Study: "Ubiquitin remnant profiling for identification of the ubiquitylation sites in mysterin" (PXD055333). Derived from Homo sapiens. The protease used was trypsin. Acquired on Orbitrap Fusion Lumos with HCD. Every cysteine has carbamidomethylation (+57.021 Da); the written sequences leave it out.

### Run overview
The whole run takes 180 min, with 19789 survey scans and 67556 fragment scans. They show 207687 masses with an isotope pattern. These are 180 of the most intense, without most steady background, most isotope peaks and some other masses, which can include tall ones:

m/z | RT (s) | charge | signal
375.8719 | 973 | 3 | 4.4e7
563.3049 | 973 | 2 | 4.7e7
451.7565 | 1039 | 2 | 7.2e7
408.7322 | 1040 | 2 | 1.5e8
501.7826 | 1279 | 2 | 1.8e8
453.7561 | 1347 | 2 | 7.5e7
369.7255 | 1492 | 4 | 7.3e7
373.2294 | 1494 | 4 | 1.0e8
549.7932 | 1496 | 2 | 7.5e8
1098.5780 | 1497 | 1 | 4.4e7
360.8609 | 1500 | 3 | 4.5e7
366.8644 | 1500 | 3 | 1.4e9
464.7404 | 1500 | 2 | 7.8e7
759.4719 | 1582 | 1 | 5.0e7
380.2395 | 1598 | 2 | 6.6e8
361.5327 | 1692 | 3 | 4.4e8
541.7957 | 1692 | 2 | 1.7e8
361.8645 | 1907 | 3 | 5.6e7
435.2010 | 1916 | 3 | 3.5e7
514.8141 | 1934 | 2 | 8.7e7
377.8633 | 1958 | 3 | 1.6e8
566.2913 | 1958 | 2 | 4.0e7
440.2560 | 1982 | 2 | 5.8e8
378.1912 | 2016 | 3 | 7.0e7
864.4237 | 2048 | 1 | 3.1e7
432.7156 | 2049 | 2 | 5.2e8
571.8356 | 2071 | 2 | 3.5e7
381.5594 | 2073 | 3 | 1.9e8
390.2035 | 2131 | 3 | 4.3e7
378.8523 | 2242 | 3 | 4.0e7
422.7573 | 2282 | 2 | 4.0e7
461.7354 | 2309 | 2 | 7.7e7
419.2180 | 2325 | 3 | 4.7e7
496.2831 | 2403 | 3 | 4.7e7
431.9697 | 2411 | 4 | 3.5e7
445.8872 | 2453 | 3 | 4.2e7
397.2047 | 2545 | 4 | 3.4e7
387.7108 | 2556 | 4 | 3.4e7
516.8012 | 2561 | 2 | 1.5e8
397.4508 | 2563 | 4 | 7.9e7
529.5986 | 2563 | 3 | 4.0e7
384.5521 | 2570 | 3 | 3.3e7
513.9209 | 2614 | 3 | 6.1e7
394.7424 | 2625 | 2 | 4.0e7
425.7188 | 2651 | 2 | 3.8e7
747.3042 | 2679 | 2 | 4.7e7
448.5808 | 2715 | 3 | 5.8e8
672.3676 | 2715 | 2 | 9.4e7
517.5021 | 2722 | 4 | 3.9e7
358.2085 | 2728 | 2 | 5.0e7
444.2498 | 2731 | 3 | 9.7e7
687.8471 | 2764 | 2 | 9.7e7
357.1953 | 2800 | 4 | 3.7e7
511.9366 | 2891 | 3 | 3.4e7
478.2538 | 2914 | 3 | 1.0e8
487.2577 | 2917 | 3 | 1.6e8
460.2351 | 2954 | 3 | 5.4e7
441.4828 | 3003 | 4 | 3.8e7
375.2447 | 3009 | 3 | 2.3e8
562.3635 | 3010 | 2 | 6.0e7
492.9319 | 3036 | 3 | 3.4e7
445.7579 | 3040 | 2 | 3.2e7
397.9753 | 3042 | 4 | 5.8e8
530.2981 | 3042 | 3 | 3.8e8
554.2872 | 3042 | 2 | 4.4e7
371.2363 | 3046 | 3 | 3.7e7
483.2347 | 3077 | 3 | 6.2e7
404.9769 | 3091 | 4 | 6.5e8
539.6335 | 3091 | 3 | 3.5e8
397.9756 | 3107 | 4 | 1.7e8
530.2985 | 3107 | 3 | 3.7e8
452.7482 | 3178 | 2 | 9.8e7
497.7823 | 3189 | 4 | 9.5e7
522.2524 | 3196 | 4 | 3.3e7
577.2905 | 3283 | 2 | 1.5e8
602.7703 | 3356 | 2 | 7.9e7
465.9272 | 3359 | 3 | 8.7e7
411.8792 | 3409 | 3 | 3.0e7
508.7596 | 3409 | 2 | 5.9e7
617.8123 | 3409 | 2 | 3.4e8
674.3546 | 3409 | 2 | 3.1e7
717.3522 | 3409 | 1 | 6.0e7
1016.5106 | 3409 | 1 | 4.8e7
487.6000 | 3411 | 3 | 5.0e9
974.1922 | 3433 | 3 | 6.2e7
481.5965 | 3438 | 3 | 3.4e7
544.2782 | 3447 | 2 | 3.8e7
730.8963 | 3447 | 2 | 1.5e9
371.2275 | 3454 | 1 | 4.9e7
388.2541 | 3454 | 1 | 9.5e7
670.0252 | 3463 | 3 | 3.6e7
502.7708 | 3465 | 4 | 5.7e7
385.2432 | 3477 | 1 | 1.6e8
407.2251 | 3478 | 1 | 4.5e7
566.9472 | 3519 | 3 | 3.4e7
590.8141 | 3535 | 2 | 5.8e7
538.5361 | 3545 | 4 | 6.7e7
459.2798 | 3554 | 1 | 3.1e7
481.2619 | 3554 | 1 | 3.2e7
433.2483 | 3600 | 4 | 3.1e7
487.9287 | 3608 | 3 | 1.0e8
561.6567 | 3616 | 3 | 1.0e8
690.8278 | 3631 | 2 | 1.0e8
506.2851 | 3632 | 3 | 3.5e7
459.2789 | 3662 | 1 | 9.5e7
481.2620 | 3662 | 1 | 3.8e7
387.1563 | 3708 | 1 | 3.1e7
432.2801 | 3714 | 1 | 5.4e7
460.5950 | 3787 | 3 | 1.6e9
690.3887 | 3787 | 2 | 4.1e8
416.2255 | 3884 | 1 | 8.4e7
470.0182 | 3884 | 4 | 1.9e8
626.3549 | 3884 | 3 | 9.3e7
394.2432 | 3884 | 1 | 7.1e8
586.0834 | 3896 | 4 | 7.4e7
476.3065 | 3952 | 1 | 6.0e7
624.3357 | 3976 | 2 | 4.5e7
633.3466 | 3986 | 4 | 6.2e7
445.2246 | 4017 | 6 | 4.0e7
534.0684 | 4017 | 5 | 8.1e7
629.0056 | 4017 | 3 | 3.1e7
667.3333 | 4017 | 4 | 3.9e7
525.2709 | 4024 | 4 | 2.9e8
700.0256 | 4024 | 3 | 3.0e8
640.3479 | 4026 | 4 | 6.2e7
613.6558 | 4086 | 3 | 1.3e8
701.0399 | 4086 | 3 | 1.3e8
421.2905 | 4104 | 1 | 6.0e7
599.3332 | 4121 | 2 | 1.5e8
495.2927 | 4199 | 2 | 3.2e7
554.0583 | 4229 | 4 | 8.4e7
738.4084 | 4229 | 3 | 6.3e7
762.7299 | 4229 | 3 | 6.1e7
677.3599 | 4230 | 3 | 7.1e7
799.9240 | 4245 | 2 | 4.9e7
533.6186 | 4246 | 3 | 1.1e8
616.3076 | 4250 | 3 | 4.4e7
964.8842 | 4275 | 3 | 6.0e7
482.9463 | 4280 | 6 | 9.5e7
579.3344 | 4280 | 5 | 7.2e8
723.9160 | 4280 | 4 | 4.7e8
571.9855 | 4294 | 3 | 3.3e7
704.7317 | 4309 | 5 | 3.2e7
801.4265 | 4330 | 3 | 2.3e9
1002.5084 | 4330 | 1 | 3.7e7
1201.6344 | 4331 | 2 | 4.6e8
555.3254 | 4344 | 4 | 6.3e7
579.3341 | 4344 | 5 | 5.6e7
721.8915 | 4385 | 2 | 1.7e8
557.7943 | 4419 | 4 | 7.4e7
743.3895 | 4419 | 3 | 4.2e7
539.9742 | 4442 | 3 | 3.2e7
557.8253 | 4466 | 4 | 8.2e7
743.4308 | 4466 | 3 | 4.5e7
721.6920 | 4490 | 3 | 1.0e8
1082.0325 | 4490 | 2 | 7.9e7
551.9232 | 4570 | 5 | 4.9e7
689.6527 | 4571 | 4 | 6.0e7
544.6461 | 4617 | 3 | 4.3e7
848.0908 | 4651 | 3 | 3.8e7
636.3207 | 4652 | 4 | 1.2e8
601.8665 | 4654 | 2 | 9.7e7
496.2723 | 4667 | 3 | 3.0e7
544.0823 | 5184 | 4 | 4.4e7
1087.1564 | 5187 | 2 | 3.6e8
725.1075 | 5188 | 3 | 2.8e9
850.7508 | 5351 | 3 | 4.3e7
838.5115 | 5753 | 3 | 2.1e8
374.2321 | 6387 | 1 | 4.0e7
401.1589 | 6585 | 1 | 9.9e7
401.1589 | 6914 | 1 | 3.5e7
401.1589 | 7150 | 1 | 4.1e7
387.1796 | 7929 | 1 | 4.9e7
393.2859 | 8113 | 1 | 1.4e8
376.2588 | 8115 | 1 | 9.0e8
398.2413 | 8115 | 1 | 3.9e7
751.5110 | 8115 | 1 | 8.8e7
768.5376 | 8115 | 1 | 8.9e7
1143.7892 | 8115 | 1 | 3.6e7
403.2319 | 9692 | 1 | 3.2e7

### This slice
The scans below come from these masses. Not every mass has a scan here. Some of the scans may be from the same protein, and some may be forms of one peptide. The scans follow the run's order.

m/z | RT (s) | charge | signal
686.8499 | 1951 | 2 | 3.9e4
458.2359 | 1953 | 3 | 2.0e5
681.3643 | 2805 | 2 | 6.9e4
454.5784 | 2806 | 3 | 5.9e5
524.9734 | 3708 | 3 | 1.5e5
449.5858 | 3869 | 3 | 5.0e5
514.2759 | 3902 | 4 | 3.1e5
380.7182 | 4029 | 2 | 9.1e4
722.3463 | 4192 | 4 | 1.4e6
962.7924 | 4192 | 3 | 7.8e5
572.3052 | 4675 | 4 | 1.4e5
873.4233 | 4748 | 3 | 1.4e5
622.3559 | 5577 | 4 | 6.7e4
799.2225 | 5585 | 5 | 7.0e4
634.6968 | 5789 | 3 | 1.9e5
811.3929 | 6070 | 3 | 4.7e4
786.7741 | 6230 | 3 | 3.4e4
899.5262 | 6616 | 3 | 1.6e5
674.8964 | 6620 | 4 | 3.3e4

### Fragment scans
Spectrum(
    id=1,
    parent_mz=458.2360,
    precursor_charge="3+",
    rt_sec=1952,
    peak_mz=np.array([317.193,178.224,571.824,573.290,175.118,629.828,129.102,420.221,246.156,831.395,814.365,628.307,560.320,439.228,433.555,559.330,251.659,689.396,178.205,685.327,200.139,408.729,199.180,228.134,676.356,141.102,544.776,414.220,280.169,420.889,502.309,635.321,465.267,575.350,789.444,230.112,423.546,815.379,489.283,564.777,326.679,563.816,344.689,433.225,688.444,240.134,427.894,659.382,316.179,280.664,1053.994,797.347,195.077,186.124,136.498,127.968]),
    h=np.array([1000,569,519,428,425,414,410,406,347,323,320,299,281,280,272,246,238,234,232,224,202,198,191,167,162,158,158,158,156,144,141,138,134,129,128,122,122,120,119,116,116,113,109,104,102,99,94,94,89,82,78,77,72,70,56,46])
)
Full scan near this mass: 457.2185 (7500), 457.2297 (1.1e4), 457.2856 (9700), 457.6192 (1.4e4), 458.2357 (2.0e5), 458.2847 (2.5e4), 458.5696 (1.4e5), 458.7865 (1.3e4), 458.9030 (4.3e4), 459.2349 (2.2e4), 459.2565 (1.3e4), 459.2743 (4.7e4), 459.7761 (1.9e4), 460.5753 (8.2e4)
Peak annotations: 175.12 y1+, 200.14 a2+, 228.13 b2+, 246.16 y2+, 280.17 y4++, 317.19 y3+, 344.69 y5++, 420.22 y10+++, 559.33 y4+, 564.78 y9-NH3++, 573.29 y9++, 628.31 b5+, 629.83 y10++, 685.33 b6+, 797.35 b7-NH3+, 814.37 b7+
Best hit: NLREDGEK[+114.0429]AAR
Chance of being right: 99%
Next best: none

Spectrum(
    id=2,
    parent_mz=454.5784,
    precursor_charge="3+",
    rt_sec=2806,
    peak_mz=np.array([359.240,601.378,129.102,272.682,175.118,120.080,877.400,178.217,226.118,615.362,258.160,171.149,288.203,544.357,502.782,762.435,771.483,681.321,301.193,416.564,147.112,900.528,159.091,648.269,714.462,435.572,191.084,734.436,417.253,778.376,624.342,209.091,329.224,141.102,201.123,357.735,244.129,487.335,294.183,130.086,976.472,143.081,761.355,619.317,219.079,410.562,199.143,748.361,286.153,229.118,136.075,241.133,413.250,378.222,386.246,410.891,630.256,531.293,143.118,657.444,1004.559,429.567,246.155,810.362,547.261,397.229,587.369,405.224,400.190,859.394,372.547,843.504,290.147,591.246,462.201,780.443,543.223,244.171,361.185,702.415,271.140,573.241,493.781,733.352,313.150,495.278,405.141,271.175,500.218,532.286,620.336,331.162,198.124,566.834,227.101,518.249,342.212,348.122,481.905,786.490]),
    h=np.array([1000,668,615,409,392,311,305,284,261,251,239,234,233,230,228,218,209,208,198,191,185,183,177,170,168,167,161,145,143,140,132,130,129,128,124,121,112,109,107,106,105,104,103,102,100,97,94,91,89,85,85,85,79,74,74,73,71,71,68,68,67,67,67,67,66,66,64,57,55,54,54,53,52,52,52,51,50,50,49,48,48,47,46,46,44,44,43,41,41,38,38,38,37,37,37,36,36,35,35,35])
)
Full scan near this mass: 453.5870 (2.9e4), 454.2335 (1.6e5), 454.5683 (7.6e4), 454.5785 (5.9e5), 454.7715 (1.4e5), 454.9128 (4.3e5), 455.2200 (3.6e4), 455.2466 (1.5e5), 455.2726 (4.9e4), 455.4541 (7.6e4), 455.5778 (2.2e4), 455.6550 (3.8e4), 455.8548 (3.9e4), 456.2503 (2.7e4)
Peak annotations: 175.12 y1+, 226.12 b2-H2O+, 227.10 b2-NH3+, 244.13 b2+, 271.18 y2-NH3+, 288.20 y2+, 301.19 y4++, 313.15 b3-H2O+, 331.16 b3+, 342.21 y3-NH3+, 348.12 internal SME, 357.74 y5++, 359.24 y3+, 386.25 y6++, 405.14 internal SMEG, 413.25 internal GLK[+114.0429], 462.20 b4+, 591.25 b5+, 601.38 y4+, 630.26 b6-H2O+, 648.27 b6+, 714.46 y5+, 733.35 a7+, 761.36 b7+, 771.48 y6+, 900.53 y7+
Best hit: DKSMEGLK[+114.0429]ALR
Chance of being right: 98%
Next best: none

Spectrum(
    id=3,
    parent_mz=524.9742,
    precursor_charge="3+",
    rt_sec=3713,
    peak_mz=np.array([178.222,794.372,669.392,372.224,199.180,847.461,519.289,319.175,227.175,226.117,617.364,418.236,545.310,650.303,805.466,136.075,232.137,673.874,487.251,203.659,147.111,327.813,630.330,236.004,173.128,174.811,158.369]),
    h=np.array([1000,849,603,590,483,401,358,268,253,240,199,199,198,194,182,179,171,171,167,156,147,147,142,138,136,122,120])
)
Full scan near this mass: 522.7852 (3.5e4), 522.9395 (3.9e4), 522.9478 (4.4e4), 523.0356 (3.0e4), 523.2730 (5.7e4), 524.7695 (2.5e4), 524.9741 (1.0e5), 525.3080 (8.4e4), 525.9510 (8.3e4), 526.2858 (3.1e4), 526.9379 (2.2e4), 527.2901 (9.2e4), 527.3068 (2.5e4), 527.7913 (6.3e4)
Peak annotations: 199.18 a2+, 227.18 b2+, 232.14 y2+, 319.18 y3+, 418.24 y4+, 519.29 y5+, 545.31 y9++, 630.33 y6-NH3+, 673.87 y12++, 847.46 y8+
Best hit: ILSGLK[+114.0429]SLQTVSGR
Chance of being right: 99%
Next best: none

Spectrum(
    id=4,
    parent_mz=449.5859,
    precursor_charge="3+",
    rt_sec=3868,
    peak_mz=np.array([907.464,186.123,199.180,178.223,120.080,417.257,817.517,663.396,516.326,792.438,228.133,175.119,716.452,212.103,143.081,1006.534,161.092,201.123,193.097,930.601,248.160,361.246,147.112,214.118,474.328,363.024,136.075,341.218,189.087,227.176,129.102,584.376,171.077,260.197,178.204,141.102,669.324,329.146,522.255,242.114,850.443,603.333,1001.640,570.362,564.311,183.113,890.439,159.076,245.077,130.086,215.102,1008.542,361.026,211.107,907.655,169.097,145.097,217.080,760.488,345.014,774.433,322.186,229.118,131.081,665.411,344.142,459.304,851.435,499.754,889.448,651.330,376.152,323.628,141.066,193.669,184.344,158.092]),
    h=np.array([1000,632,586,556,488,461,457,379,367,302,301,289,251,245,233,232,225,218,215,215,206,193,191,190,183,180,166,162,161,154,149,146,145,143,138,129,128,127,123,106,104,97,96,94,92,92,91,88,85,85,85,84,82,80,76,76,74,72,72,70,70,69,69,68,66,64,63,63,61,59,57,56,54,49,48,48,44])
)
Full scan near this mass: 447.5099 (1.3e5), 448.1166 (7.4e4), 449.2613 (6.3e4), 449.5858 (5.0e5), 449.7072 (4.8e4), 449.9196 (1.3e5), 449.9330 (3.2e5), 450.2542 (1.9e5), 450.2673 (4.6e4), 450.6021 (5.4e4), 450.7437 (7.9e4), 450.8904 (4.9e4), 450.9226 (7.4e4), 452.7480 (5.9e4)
Peak annotations: 120.08 immonium F, 158.09 y1-NH3+, 175.12 y1+, 199.18 a2+, 227.18 b2+, 329.15 internal NVD, 341.22 b3+, 417.26 y2+, 516.33 y3+, 663.40 y4+, 774.43 y5-H2O+, 792.44 y5+, 889.45 y6-H2O+, 890.44 y6-NH3+, 907.46 y6+, 1006.53 y7+
Best hit: ILNVDEFVK[+114.0429]R
Chance of being right: 99%
Next best: none

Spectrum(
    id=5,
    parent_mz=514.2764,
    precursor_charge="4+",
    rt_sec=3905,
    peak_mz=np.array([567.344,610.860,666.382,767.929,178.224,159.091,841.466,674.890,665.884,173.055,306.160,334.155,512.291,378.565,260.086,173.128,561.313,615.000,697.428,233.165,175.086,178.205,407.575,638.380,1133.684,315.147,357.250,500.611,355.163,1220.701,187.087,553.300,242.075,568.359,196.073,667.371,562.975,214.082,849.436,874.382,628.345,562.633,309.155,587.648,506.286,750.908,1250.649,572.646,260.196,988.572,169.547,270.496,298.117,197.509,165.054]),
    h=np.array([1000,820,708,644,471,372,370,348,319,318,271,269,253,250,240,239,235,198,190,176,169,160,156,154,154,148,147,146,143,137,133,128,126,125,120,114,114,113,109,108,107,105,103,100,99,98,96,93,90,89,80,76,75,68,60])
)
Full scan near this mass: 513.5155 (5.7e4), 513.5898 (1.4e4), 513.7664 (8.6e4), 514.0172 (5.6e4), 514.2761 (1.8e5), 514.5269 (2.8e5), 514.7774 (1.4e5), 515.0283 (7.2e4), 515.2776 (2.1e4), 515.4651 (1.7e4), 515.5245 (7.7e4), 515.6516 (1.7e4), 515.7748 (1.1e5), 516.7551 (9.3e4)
Peak annotations: 159.09 immonium W, 173.06 b2+, 242.08 b3-H2O+, 260.09 b3+, 260.20 y2+, 306.16 internal FW-CO, 315.15 internal WQ, 334.16 internal FW, 355.16 b4-H2O+, 357.25 y3+, 378.57 y9+++, 407.58 y10+++, 512.29 y12+++, 561.31 y13+++, 567.34 y9++, 610.86 y10++, 638.38 y6+, 665.88 y11-H2O++, 666.38 y11-NH3++, 674.89 y11++, 767.93 y12++, 841.47 y13++, 849.44 b14++, 1133.68 y9+, 1220.70 y10+
Best hit: DGSLFWQSPK[+114.0429]RPPSPIK
Chance of being right: 99%
Next best: none

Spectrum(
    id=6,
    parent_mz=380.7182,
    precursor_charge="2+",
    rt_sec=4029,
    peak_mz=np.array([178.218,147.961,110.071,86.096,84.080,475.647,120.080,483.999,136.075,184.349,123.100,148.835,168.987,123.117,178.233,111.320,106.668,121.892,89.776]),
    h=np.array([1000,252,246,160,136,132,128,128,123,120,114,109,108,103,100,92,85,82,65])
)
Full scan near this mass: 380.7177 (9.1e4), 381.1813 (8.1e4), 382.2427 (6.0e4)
Peak annotations: nothing assigned
Best hit: no reliable match

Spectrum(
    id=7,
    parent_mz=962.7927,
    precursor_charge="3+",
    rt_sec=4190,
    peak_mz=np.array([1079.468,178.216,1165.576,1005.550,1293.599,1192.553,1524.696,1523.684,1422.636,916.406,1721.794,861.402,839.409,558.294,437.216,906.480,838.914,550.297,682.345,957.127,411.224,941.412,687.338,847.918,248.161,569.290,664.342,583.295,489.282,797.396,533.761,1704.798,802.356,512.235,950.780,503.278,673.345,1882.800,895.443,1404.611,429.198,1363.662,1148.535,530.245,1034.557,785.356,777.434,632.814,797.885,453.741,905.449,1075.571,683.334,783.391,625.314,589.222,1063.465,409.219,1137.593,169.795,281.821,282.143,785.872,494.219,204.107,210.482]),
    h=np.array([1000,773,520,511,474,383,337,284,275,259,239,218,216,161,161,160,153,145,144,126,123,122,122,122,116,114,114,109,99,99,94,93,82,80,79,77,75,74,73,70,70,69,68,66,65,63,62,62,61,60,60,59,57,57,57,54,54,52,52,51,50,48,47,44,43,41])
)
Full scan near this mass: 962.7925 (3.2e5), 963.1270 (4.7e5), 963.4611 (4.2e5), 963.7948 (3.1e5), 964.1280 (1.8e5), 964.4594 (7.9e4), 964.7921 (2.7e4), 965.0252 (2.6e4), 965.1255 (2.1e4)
Peak annotations: 248.16 y2+, 282.14 b3-H2O+, 409.22 a4+, 411.22 y3+, 429.20 internal PTTE, 437.22 b4+, 453.74 b7++, 503.28 b8++, 530.25 internal PTTET, 550.30 b5+, 558.29 y4+, 583.30 b9++, 664.34 b6+, 673.35 b11-H2O++, 682.35 b11++, 687.34 y5+, 797.40 b13++, 802.36 y6+, 838.91 b14-H2O++, 839.41 b14-NH3++, 847.92 b14++, 861.40 y14++, 895.44 b15-H2O++, 906.48 b7+, 916.41 y7+, 941.41 y15++, 957.13 precursor-NH3+++, 1005.55 b8+, 1079.47 y8+, 1165.58 b9+, 1192.55 y9+, 1293.60 y10+, 1363.66 b11+, 1422.64 y11+, 1523.68 y12+, 1524.70 y12+ iso1, 1721.79 y14+
Best hit: IDAHLNK[+114.0429]VCPTTETIYNDEFYTK
Chance of being right: 99%
Next best: none

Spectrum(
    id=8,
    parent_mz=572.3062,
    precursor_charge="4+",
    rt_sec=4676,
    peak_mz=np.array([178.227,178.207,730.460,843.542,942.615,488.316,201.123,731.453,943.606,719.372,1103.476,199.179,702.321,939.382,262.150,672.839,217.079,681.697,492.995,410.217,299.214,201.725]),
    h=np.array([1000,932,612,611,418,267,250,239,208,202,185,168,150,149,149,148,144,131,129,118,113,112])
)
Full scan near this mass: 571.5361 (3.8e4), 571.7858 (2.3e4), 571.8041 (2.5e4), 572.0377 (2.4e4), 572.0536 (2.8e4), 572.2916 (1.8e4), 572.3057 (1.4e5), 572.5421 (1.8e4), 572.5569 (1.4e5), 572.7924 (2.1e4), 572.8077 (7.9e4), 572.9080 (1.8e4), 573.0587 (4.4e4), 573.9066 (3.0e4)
Peak annotations: 262.15 y2+, 488.32 y4+, 730.46 y5+, 843.54 y6+, 942.62 y7+
Best hit: IQSGHSLEGCFQVIK[+114.0429]LLSR
Chance of being right: 90%
Next best: none

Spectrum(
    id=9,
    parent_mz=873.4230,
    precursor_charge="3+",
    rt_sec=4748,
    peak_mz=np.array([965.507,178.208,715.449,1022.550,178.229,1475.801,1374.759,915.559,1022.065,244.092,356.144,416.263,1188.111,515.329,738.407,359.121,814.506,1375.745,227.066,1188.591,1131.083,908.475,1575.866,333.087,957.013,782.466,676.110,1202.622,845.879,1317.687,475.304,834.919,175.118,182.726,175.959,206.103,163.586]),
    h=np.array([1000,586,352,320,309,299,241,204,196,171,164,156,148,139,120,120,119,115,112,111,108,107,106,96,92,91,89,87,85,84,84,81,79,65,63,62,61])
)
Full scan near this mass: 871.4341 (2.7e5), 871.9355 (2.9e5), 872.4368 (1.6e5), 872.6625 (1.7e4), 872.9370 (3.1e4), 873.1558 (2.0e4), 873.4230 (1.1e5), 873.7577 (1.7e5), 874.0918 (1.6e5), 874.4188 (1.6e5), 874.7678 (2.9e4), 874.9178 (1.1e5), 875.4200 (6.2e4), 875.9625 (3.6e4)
Peak annotations: 175.12 y1+, 227.07 b2-NH3+, 244.09 b2+, 333.09 internal DGC, 356.14 internal PEE, 359.12 b3+, 416.26 y3+, 515.33 y4+, 715.45 y6+, 738.41 y12++, 814.51 y7+, 908.48 y15-NH3++, 915.56 y8+, 965.51 y16++, 1022.07 y17++, 1188.11 y20++, 1374.76 y11+, 1475.80 y12+
Best hit: DQDGCLPEEVTGCK[+114.0429]TVSLVLQR
Chance of being right: 99%
Next best: none

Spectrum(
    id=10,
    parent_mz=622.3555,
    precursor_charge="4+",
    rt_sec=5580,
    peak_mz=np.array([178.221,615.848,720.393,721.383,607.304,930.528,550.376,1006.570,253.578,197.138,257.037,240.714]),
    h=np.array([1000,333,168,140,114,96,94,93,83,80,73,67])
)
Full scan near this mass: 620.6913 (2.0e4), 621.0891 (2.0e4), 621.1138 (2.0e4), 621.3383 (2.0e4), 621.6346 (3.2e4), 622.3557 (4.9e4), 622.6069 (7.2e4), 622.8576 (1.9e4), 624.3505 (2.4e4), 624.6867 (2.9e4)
Peak annotations: 607.30 b5+, 615.85 y10++, 720.39 b6+, 930.53 b8+
Best hit: KDYSLLPLLAAAPQVGEK[+114.0429]IAFK
Chance of being right: 55%
Next best: KDYSLLPLLAAAPQVGEKIAFK[+114.0429] (prob. 5%)
The doubt is over which residue is modified.

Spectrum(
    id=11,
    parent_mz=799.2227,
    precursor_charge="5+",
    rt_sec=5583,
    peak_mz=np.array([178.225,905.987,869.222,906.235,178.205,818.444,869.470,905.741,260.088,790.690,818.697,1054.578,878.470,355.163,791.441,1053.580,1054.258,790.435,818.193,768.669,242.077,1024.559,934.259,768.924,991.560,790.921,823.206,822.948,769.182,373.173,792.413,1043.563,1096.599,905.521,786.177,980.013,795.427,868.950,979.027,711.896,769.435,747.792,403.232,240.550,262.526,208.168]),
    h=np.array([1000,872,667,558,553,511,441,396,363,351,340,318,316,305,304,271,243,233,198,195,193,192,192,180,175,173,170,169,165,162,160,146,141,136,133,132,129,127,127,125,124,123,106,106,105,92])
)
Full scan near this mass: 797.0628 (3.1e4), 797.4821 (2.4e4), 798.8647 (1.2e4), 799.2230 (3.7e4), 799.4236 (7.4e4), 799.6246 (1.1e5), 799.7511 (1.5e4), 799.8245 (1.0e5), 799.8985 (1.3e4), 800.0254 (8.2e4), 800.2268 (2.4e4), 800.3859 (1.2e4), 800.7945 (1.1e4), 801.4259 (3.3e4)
Peak annotations: 242.08 b3-H2O+, 260.09 b3+, 355.16 b4-H2O+, 373.17 b4+, 403.23 y4+, 791.44 y7+, 792.41 b14++, 878.47 y8+, 979.03 y17++, 991.56 y9+, 1024.56 y26+++, 1053.58 y27+++
Best hit: DGSLFWQSPKRPPSPIK[+114.0429]FDLNEPLHLSFLQNAAK
Chance of being right: 50%
Next best: DGSLFWQSPK[+114.0429]RPPSPIKFDLNEPLHLSFLQNAAK (prob. 40%)
The doubt is over which residue is modified.

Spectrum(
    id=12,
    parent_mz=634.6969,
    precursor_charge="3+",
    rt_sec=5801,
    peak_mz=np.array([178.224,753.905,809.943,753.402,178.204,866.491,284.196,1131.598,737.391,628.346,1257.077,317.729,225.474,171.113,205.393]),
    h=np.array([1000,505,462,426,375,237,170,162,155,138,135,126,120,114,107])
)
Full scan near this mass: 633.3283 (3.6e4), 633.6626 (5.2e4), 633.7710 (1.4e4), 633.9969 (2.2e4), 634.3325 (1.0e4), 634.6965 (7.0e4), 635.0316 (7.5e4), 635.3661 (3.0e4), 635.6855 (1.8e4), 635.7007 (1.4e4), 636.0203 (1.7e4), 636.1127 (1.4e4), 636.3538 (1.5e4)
Peak annotations: 171.11 b2+, 284.20 b3+, 753.40 y12++, 753.91 y12++ iso1, 809.94 y13++, 866.49 y14++, 1131.60 y9+
Best hit: GLLINFIHHNWPSLLK
Chance of being right: 90%
Next best: none

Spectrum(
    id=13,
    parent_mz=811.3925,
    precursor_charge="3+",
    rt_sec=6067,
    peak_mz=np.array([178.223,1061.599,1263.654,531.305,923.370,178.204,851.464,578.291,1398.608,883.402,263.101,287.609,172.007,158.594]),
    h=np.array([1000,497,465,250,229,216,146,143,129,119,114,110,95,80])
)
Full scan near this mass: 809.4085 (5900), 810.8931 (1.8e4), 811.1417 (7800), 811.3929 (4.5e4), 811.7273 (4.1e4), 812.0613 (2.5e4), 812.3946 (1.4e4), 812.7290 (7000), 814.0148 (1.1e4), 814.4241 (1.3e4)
Peak annotations: 263.10 internal FD, 531.31 y8++, 851.46 y6+, 923.37 b7+, 1061.60 y8+, 1263.65 y10+
Best hit: QCCVLFDFVSDPLSDLK[+114.0429]FK
Chance of being right: 50%
Next best: QCCVLFDFVSDPLSDLKFK[+114.0429] (prob. 10%)
The doubt is over which residue is modified.

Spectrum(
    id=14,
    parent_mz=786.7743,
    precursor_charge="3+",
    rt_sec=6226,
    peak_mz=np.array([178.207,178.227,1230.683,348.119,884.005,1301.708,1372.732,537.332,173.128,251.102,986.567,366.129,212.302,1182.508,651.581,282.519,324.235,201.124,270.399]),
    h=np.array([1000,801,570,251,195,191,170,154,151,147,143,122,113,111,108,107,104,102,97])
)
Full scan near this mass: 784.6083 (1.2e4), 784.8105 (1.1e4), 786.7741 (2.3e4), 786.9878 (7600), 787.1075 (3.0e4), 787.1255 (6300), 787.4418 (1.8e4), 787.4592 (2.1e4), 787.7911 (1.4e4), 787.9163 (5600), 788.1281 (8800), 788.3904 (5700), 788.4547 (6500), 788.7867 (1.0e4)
Peak annotations: 251.10 a2+, 348.12 b3-H2O+, 366.13 b3+, 884.01 y16++, 986.57 b9+, 1230.68 y10+, 1301.71 y11+, 1372.73 y12+
Best hit: DYSLLPLLAAAPQVGEK[+114.0429]IAFK
Chance of being right: 80%
Next best: DYSLLPLLAAAPQVGEKIAFK[+114.0429] (prob. 10%)
The doubt is over which residue is modified.

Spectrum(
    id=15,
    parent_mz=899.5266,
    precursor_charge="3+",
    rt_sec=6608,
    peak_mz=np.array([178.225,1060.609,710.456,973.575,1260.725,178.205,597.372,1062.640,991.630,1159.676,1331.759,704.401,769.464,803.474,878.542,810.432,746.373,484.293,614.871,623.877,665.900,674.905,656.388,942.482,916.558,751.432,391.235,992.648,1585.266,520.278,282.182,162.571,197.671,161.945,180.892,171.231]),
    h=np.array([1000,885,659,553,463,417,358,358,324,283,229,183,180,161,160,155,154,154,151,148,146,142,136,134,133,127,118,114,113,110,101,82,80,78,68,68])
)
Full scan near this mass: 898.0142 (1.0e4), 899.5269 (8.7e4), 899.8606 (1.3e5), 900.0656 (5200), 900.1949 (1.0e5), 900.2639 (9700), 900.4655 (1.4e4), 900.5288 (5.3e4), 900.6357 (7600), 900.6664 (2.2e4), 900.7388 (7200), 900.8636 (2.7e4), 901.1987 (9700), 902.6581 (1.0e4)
Peak annotations: 282.18 internal IPA, 391.24 y3+, 484.29 b4+, 520.28 y4+, 597.37 b5+, 623.88 b12-H2O++, 704.40 y6+, 710.46 b6+, 803.47 y7+, 878.54 b8+, 916.56 y8+, 973.58 y9+, 991.63 b9+, 1060.61 y10+, 1159.68 y11+, 1260.73 y12+, 1331.76 y13+
Best hit: IAGK[+114.0429]IIPAIATTTATVSGLVALEMIK
Chance of being right: 99%
Next best: none

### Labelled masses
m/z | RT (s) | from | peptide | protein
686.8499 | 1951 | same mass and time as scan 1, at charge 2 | NLREDGEK[+114.0429]AAR | GNAI1 (or a close relative)
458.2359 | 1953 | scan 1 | NLREDGEK[+114.0429]AAR | GNAI1 (or a close relative)
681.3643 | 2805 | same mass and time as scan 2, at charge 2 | DKSMEGLK[+114.0429]ALR | PSMG3
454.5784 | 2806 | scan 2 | DKSMEGLK[+114.0429]ALR | PSMG3
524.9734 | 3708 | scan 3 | ILSGLK[+114.0429]SLQTVSGR | API5
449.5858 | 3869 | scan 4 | ILNVDEFVK[+114.0429]R | INTS7
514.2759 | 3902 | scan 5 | DGSLFWQSPK[+114.0429]RPPSPIK | UBA6
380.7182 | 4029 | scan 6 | unknown | -
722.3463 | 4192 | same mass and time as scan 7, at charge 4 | IDAHLNK[+114.0429]VCPTTETIYNDEFYTK | UBA6
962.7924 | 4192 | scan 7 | IDAHLNK[+114.0429]VCPTTETIYNDEFYTK | UBA6
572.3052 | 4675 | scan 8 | IQSGHSLEGCFQVIK[+114.0429]LLSR | UBA6
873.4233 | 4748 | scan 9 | DQDGCLPEEVTGCK[+114.0429]TVSLVLQR | ACBD6
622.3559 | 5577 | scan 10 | KDYSLLPLLAAAPQVGEK[+114.0429]IAFK (uncertain) | COIL, if the peptide is right
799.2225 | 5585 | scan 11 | DGSLFWQSPKRPPSPIK[+114.0429]FDLNEPLHLSFLQNAAK (site uncertain) | UBA6
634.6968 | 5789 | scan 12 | GLLINFIHHNWPSLLK | TOP2B
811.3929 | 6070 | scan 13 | QCCVLFDFVSDPLSDLK[+114.0429]FK (uncertain) | PPP2R5D, if the peptide is right
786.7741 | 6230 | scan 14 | DYSLLPLLAAAPQVGEK[+114.0429]IAFK (site uncertain) | COIL
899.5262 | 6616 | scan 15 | IAGK[+114.0429]IIPAIATTTATVSGLVALEMIK | UBA6
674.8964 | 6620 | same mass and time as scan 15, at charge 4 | IAGK[+114.0429]IIPAIATTTATVSGLVALEMIK | UBA6

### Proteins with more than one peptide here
- Scans 5, 7, 8, 11 and 15: 5 peptides of Ubiquitin-like modifier-activating enzyme 6 (UBA6, A0AVT1). These scans cover residues 538-560, 673-691, 730-763 and 886-911 of its 1052 residues.